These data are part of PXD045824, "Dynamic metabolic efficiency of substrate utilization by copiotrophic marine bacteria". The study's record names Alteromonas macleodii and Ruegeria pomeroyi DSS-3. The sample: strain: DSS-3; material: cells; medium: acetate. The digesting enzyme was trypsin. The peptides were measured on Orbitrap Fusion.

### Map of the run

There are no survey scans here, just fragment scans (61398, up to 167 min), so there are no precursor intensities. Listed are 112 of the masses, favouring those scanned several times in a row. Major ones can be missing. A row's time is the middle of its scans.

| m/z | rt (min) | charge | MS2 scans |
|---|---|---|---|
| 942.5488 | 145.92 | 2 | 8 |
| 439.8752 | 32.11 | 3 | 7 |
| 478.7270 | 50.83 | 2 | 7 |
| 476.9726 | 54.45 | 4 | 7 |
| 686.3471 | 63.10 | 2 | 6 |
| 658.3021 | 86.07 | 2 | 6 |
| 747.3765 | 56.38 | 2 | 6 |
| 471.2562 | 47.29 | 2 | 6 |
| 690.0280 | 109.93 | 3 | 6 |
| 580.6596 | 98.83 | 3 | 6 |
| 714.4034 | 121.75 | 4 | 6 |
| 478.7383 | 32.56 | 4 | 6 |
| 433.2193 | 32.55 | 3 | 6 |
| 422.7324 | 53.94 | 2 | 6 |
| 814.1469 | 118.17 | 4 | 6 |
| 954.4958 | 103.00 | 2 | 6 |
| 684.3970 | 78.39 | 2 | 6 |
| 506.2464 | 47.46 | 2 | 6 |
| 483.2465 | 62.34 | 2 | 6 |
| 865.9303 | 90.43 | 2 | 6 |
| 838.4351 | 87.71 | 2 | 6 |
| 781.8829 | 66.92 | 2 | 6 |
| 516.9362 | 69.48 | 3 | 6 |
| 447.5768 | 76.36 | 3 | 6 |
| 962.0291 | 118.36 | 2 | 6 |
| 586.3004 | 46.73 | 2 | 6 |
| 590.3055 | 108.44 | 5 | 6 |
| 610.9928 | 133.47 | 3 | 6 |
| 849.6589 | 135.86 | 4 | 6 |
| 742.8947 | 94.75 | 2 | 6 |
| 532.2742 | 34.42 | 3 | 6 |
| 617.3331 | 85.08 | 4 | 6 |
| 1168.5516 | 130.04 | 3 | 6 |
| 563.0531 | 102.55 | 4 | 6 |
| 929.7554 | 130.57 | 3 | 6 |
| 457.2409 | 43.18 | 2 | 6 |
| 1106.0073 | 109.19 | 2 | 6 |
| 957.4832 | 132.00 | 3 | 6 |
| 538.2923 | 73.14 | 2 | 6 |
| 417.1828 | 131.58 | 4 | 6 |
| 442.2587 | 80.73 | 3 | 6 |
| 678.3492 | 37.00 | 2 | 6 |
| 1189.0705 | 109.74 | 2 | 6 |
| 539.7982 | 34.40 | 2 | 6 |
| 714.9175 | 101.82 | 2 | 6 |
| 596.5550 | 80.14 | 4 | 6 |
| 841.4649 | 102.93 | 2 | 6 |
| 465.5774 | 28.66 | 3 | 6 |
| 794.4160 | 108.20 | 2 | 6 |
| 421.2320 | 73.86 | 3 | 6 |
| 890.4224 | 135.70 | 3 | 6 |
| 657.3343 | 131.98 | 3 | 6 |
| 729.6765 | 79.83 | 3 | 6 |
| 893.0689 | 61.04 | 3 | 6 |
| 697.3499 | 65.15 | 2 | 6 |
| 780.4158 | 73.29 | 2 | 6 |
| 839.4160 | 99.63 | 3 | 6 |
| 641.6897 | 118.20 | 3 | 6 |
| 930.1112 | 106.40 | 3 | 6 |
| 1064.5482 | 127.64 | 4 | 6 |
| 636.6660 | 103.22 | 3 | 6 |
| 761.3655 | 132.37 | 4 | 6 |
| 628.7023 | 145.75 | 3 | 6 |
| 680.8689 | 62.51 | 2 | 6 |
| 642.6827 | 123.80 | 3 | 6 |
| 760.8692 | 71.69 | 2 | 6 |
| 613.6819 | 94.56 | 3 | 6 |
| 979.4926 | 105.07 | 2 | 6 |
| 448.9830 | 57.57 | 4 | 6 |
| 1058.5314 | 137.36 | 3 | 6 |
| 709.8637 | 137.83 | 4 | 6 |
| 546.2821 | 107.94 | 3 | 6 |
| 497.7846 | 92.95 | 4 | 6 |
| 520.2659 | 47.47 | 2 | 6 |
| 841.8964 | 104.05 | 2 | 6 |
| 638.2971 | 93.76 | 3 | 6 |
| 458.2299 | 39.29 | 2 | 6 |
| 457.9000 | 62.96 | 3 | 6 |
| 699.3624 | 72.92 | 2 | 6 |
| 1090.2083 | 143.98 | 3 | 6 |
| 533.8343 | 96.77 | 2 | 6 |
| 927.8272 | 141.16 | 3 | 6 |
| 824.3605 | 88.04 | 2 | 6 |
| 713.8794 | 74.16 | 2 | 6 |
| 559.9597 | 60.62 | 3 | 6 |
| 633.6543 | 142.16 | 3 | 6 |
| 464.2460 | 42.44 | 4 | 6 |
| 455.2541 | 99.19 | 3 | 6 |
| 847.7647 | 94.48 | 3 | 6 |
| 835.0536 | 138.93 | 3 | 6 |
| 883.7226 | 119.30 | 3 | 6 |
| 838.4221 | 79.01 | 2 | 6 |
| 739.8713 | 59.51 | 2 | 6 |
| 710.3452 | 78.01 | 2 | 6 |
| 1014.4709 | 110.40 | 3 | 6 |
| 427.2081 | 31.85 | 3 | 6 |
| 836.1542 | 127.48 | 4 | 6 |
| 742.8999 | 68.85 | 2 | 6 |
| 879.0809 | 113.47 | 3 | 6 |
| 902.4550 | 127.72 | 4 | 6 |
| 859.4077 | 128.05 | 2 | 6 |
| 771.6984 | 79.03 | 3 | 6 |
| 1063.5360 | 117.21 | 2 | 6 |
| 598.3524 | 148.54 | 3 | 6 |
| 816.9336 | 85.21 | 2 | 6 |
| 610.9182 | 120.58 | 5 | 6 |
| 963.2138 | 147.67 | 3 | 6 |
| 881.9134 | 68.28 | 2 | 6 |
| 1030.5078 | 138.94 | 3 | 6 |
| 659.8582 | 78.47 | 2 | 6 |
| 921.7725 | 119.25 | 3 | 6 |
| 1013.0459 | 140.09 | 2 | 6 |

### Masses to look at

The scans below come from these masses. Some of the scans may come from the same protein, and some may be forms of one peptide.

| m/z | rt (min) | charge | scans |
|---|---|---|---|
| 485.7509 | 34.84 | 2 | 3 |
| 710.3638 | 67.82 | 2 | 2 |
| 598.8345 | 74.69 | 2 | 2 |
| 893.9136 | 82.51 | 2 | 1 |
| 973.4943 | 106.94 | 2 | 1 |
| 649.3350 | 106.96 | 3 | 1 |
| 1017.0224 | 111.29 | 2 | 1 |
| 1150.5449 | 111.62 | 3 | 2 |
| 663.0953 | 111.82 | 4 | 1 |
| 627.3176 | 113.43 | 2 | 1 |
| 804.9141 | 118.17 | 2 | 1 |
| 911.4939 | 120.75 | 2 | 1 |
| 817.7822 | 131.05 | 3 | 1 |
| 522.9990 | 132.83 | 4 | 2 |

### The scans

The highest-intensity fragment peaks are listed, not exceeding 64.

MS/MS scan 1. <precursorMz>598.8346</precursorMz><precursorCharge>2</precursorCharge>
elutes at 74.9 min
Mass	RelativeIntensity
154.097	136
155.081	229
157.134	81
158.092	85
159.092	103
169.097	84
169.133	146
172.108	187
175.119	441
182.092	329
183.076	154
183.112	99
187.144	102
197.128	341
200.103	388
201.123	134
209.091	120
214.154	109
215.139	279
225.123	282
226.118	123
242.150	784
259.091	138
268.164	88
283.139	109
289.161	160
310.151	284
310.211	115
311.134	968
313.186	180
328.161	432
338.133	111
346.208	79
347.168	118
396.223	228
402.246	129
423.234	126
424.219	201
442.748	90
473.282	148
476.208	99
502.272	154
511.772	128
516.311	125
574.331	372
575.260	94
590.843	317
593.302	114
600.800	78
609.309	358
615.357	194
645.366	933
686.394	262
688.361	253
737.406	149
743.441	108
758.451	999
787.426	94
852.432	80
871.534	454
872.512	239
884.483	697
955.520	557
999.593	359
Fragment ions: 175.119 is y1; 347.168 is y3; 476.208 is y4; 688.361 is y6; 787.426 is y7; 884.483 is y8; 442.748 is y8++; 955.520 is y9; 242.150 is b2; 313.186 is b3; 158.092 is y1-NH3; 225.123 is b2-NH3; 214.154 is a2; 268.164 is int APV; 310.211 is int PVL; 396.223 is int QAPV
Top hit: LQAPVLVEGDR - 0.99
From: Glyceraldehyde-3-phosphate dehydrogenase (gap-1, Q5LVK0)

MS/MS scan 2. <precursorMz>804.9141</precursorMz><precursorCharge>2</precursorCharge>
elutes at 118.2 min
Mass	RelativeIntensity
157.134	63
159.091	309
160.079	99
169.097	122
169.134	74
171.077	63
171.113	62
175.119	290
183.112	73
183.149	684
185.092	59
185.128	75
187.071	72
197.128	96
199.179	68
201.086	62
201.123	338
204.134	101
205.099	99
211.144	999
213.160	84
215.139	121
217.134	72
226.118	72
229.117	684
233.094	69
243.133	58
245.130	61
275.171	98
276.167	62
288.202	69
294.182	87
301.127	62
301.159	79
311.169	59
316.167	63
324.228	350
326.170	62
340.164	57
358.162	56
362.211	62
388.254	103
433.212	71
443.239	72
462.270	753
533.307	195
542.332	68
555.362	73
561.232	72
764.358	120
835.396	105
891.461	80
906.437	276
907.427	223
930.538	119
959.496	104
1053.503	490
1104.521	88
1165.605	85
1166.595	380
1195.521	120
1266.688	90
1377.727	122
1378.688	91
Fragment ions: 204.134 is y2; 275.171 is y3; 388.254 is y4; 764.358 is y7; 835.396 is y8; 906.437 is y9; 1053.503 is y10; 1166.595 is y11; 233.094 is b2; 205.099 is a2
Top hit: MTPLIFAATC(+57.02)DLAGK - 0.90
From: Glutamine synthetase family protein (SPO1825, Q5LSE3)

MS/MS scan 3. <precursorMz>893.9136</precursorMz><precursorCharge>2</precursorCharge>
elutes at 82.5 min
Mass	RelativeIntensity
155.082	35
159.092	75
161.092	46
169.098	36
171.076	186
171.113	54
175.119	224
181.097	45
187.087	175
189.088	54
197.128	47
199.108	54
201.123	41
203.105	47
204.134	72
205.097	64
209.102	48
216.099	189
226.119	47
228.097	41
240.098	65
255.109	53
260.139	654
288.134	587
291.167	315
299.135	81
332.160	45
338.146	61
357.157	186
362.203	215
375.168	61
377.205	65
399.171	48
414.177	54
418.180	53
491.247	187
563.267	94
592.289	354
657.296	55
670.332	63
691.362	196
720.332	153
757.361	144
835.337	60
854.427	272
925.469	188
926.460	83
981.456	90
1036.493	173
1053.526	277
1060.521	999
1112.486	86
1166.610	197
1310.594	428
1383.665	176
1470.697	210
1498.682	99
Fragment ions: 204.134 is y2; 291.167 is y3; 362.203 is y4; 491.247 is y5; 592.289 is y6; 691.362 is y7; 854.427 is y8; 925.469 is y9; 1053.526 is y10; 1166.610 is y11; 1383.665 is y13; 1470.697 is y14; 189.088 is b2; 1036.493 is y10-NH3; 171.076 is b2-H2O; 299.135 is b3-H2O; 161.092 is a2; 216.099 is int ASG; 418.180 is int SGC(+57.02)I
Top hit: TSQSGC(+57.02)IQAYVTEASGK - 0.99
From: Glutathione S-transferase family protein (SPO2917, Q5LPD1)
Probably co-isolated: TWSTPTMSPYAADTEK/2 at m/z 893.40, with 288.134 is b2; 375.168 is b3; 377.205 is y3; 563.267 is y5; 981.456 is y9; 1310.594 is y12; 1498.682 is y14

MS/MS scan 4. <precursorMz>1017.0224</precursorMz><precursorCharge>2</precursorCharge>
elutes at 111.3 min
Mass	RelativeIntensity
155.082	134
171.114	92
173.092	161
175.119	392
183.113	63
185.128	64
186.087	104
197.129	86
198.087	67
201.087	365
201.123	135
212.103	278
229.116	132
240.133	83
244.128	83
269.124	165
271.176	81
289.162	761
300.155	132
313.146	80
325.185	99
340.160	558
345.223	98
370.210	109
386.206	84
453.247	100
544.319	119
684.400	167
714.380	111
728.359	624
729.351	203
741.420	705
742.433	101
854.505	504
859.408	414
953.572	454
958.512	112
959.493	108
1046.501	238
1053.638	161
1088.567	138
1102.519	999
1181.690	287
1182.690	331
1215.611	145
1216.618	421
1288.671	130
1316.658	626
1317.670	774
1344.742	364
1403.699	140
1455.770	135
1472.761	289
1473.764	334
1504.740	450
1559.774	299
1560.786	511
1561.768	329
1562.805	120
Fragment ions: 175.119 is y1; 345.223 is y3; 684.400 is y6; 741.420 is y7; 854.505 is y8; 953.572 is y9; 1181.690 is y11; 1344.742 is y12; 271.176 is y2-NH3; 1455.770 is y13-NH3; 269.124 is int GPN; 300.155 is int EIG; 340.160 is int PNQ; 1182.690 is y11 M+1
Top hit: EYGPNQYEVVIGPEIGLR - 0.90
From: Glutamine synthetase family protein (SPO1825, Q5LSE3)
Probably co-isolated: TAGGALSGVTIGSVMPNLDGGR/2 at m/z 1015.52, with 173.092 is b2; 289.162 is y3; 714.380 is b9; 859.408 is y8; 1102.519 is y11; 1215.611 is y12; 1316.658 is y13; 1559.774 is y16

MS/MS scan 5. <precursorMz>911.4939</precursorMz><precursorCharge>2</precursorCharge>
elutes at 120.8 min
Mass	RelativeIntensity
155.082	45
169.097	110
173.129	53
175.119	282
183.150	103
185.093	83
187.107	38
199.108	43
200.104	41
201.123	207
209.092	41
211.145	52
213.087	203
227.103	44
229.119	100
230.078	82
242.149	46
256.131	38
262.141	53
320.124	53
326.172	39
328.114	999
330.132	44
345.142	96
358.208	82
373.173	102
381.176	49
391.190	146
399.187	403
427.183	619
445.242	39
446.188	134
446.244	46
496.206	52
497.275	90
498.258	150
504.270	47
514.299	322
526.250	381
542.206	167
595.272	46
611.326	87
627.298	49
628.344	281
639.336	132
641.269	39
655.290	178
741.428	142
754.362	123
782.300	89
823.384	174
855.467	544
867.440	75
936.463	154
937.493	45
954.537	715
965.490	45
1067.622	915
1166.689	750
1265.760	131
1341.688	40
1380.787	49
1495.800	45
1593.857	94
Fragment ions: no ion series assigned
Top hit: none found

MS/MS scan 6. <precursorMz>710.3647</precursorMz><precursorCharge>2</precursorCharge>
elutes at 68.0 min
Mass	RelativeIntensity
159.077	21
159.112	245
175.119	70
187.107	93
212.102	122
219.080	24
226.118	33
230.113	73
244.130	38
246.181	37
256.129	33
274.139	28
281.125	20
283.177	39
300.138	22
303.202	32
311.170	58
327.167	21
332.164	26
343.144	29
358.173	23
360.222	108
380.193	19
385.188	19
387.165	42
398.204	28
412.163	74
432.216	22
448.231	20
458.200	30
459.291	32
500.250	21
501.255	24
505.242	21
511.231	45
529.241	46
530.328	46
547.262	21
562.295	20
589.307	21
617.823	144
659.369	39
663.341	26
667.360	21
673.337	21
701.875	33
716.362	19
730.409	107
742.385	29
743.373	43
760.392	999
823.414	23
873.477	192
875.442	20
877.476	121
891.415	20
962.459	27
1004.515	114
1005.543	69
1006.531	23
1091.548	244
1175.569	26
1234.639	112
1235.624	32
Fragment ions: 175.119 is y1; 562.295 is y6; 663.341 is y7; 760.392 is y8; 873.477 is y9; 1004.515 is y10; 1091.548 is y11; 230.113 is b3; 742.385 is y8-H2O; 743.373 is y8-NH3; 212.102 is b3-H2O; 311.170 is b4-H2O; 398.204 is b5-H2O; 529.241 is b6-H2O; 159.077 is int AS; 219.080 is int SM; 256.129 is int SVS-H2O; 274.139 is int SVS; 332.164 is int SMI
Top hit: AASVSMIPTSTGAAR - 0.99
From: Glyceraldehyde-3-phosphate dehydrogenase (gap-1, Q5LVK0)
Probably co-isolated: SVGGDKFAEAVGGVK/2 at m/z 710.87, with 187.107 is b2; 244.130 is b3; 246.181 is y2; 303.202 is y3; 360.222 is y4; 459.291 is y5; 530.328 is y6; 659.369 is y7; 730.409 is y8; 877.476 is y9; 891.415 is b9; 962.459 is b10; 1175.569 is b13; 1234.639 is y13

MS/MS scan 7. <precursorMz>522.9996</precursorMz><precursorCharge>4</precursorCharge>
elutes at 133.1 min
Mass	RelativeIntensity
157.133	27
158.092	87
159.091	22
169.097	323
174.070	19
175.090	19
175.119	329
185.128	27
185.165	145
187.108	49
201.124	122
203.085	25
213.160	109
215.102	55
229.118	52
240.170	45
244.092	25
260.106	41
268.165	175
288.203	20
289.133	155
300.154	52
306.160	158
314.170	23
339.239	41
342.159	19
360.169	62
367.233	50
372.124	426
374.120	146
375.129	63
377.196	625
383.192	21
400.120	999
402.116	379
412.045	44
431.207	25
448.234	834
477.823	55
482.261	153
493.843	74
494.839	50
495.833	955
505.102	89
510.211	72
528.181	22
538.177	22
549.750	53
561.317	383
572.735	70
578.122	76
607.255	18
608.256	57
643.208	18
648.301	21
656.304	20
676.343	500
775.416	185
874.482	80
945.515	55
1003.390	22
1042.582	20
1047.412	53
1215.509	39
Fragment ions: no ion series assigned
Top hit: no confident match

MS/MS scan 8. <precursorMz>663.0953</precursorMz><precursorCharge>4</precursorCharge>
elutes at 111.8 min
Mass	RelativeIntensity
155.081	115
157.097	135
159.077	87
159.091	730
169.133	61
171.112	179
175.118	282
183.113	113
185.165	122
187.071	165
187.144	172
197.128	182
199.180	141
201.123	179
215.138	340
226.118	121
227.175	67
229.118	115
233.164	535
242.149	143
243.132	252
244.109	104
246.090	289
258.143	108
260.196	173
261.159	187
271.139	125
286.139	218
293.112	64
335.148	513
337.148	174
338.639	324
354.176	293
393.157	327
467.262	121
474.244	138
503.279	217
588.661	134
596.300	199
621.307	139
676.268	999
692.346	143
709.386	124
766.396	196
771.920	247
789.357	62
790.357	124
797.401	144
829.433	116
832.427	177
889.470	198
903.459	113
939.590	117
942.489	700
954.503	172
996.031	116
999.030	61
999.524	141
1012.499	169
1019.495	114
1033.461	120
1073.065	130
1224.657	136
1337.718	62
Fragment ions: 175.118 is y1; 474.244 is y4; 621.307 is y5; 692.346 is y6; 771.920 is y13++; 829.433 is y14++; 596.300 is y15+++; 942.489 is y16++; 999.030 is y17++; 261.159 is b2; 766.396 is b6; 233.164 is a2; 393.157 is int MNF; 999.524 is y17++ M+1
Top hit: FLMNFLPEDKRPQEVIAFNQGR - 0.90
From: Glutathione S-transferase family protein (SPO2917, Q5LPD1)

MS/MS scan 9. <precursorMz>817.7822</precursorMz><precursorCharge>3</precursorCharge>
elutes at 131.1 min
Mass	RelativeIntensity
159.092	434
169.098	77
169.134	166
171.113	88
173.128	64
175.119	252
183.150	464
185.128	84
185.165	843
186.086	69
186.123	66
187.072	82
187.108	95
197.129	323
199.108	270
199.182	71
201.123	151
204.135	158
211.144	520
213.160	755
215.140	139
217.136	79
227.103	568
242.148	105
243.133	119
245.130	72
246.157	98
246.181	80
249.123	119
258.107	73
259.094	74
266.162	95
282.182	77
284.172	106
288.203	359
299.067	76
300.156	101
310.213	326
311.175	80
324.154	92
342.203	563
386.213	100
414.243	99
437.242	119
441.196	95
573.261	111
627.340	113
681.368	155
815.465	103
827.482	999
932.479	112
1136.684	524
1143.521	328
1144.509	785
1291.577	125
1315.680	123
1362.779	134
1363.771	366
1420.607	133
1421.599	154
Fragment ions: 284.172 is y2; 827.482 is y7; 414.243 is y7++; 1136.684 is y10; 1362.779 is y12; 171.113 is b2; 242.148 is b3; 266.162 is y2-H2O; 310.213 is int PLV; 324.154 is int PEP; 437.242 is int PEPL; 681.368 is int PVYLAH; 159.092 is imm(W); 1363.771 is y12 M+1
Top hit: LGANATVAGWFPEPLVPVYLAHK picked at isotope +1 - 0.85
From: Glutamine synthetase family protein (SPO1825, Q5LSE3)

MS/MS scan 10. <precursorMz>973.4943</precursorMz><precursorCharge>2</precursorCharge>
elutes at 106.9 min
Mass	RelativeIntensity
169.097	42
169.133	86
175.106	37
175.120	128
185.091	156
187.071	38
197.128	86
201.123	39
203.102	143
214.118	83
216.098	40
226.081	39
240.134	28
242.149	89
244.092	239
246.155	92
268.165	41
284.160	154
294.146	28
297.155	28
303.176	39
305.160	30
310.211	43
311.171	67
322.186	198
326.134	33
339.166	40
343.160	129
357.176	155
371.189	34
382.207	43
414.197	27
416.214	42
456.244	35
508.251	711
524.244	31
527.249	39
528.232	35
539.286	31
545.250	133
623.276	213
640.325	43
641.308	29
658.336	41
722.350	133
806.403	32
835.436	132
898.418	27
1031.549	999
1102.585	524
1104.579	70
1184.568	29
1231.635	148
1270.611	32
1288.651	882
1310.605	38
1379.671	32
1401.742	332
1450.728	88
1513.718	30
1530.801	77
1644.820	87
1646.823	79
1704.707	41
Fragment ions: 175.120 is y1; 322.186 is y2; 508.251 is y4; 623.276 is y5; 722.350 is y6; 835.436 is y7; 1031.549 is y9; 1102.585 is y10; 1231.635 is y11; 1288.651 is y12; 1401.742 is y13; 1530.801 is y14; 1644.820 is y15; 203.102 is b2; 416.214 is b4; 545.250 is b5; 658.336 is b6; 305.160 is y2-NH3; 185.091 is b2-H2O; 284.160 is b3-H2O; 527.249 is b5-H2O; 528.232 is b5-NH3; 640.325 is b6-H2O; 641.308 is b6-NH3; 898.418 is b9-NH3; 175.106 is a2; 169.097 is int AP; 169.133 is int PV-CO; 187.071 is int GE; 197.128 is int PV; 201.123 is int TV; 214.118 is int VN; 216.098 is int NE-CO; 226.081 is int NE-H2O; 244.092 is int NE; 268.165 is int APV; 310.211 is int PVL; 339.166 is int NEL-H2O; 343.160 is int VNE; 357.176 is int NEL; 414.197 is int NELG; 456.244 is int VNEL
Top hit: TTVNELGEAPVLVDGEFR - 0.99
From: Glutathione S-transferase family protein (SPO2917, Q5LPD1)

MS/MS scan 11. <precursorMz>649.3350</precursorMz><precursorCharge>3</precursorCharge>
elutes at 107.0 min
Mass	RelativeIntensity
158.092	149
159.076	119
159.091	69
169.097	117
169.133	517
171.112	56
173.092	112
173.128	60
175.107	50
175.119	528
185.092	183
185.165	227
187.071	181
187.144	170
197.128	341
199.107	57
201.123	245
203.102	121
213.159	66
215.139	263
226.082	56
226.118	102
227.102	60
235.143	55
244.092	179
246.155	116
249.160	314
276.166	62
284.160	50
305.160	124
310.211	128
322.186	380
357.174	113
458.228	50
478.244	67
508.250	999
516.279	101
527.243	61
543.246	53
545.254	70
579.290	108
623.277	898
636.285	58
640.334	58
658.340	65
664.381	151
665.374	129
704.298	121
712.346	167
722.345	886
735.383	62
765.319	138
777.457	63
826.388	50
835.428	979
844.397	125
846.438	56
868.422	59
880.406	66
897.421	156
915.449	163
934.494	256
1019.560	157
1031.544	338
The same neutral mass as scan 10, in a different charge state and at about the same time. Shared peaks include scan 10's b6, y1, y2, y4, y5, y6, y7 and y9.
Fragment ions: 175.119 is y1; 322.186 is y2; 226.118 is y3++; 508.250 is y4; 623.277 is y5; 722.345 is y6; 835.428 is y7; 934.494 is y8; 1031.544 is y9; 516.279 is y9++; 203.102 is b2; 545.254 is b5; 658.340 is b6; 844.397 is b8; 915.449 is b9; 158.092 is y1-NH3; 305.160 is y2-NH3; 185.092 is b2-H2O; 284.160 is b3-H2O; 527.243 is b5-H2O; 640.334 is b6-H2O; 826.388 is b8-H2O; 897.421 is b9-H2O; 175.107 is a2; 159.076 is int GE-CO; 169.097 is int AP; 169.133 is int PV-CO; 171.112 is int LG; 173.128 is int TV-CO; 185.165 is int VL-CO; 187.071 is int GE; 197.128 is int PV; 201.123 is int TV; 213.159 is int VL; 226.082 is int NE-H2O; 244.092 is int NE; 310.211 is int PVL; 357.174 is int NEL
Top hit: TTVNELGEAPVLVDGEFR - 0.99
From: Glutathione S-transferase family protein (SPO2917, Q5LPD1)

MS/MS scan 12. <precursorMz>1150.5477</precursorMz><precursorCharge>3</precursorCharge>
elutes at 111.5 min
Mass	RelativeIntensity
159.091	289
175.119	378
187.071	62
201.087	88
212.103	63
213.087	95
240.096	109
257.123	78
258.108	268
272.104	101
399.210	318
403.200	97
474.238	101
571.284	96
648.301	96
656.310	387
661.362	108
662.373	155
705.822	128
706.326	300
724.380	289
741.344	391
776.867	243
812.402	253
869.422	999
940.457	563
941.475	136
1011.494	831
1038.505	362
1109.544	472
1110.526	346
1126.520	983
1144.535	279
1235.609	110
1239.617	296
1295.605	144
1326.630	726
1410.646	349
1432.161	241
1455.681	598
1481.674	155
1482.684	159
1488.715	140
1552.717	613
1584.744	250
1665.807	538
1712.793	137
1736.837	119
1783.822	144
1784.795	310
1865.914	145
Fragment ions: no ion series assigned
Top hit: unassigned

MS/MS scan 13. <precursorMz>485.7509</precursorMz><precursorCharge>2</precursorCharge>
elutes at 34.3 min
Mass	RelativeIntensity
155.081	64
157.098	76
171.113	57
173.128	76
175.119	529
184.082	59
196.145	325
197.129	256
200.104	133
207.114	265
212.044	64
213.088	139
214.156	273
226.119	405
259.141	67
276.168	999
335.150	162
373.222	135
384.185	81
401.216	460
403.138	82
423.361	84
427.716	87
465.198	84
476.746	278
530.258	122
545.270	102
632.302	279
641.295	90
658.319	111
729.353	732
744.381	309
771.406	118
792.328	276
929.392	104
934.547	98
Fragment ions: 175.119 is y1; 401.216 is y3; 530.258 is y4; 658.319 is y5; 729.353 is y6; 384.185 is y3-NH3; 641.295 is y5-NH3; 214.156 is a2; 476.746 is parent-H2O++
Top hit: QIAQEPER - 0.95
From: Uncharacterized protein (SPO1024, Q5LUM9)

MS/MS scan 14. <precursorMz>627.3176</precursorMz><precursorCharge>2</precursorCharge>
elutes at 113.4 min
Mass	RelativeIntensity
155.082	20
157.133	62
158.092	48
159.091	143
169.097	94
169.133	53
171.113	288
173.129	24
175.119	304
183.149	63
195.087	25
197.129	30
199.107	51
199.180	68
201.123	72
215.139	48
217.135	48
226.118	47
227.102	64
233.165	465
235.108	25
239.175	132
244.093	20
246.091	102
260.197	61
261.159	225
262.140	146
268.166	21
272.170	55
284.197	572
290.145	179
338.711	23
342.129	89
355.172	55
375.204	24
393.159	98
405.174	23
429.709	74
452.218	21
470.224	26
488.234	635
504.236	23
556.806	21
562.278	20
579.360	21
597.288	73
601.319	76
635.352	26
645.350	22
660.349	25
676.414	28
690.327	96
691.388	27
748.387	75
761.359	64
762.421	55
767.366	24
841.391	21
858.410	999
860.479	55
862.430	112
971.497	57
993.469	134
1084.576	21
Fragment ions: 262.140 is y2; 488.234 is y4; 601.319 is y5; 748.387 is y6; 862.430 is y7; 993.469 is y8; 261.159 is b2; 470.224 is y4-H2O; 233.165 is a2; 342.129 is int PED; 375.204 is int NFL; 393.159 is int MNF
Top hit: FLMNFLPEDK - 0.99
From: Glutathione S-transferase family protein (SPO2917, Q5LPD1)
Probably co-isolated: GILIPAWVDDR/2 at m/z 627.85, with 171.113 is b2; 175.119 is y1; 284.197 is b3; 290.145 is y2; 405.174 is y3; 761.359 is y6; 858.410 is y7; 971.497 is y8; 1084.576 is y9

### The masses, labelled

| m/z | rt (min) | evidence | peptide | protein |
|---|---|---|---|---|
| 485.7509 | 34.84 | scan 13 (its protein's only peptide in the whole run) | QIAQEPER | Uncharacterized protein (Q5LUM9) (rests on one peptide) |
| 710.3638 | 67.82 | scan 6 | AASVSMIPTSTGAAR | gap-1 |
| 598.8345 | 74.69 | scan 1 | LQAPVLVEGDR | gap-1 |
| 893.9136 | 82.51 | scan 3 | TSQSGC(+57.02)IQAYVTEASGK | Glutathione S-transferase family protein (Q5LPD1) |
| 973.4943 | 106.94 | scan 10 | TTVNELGEAPVLVDGEFR | Glutathione S-transferase family protein (Q5LPD1) |
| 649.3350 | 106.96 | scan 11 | TTVNELGEAPVLVDGEFR | Glutathione S-transferase family protein (Q5LPD1) |
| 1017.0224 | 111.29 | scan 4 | EYGPNQYEVVIGPEIGLR | Glutamine synthetase family protein (Q5LSE3) |
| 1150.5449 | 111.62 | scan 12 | no label | - |
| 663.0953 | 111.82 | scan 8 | FLMNFLPEDKRPQEVIAFNQGR | Glutathione S-transferase family protein (Q5LPD1) |
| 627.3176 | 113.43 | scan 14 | FLMNFLPEDK | Glutathione S-transferase family protein (Q5LPD1) |
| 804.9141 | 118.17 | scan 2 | MTPLIFAATC(+57.02)DLAGK | Glutamine synthetase family protein (Q5LSE3) |
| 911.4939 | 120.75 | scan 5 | no label | - |
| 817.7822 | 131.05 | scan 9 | LGANATVAGWFPEPLVPVYLAHK picked at isotope +1 | Glutamine synthetase family protein (Q5LSE3) |
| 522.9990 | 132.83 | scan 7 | no label | - |

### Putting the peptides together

- Scans 1 and 6: 2 peptides of Glyceraldehyde-3-phosphate dehydrogenase (gap-1, Q5LVK0). These scans cover residues 56-66 and 199-213 of its 341 residues.
- Scans 2, 4 and 9: 3 peptides of Glutamine synthetase family protein (SPO1825, Q5LSE3). These scans cover residues 1-15, 170-187 and 388-410 of its 433 residues.
- Scans 3, 8, 10, 11 and 14: 4 peptides of Glutathione S-transferase family protein (SPO2917, Q5LPD1). These scans cover residues 47-81 and 113-134 of its 212 residues.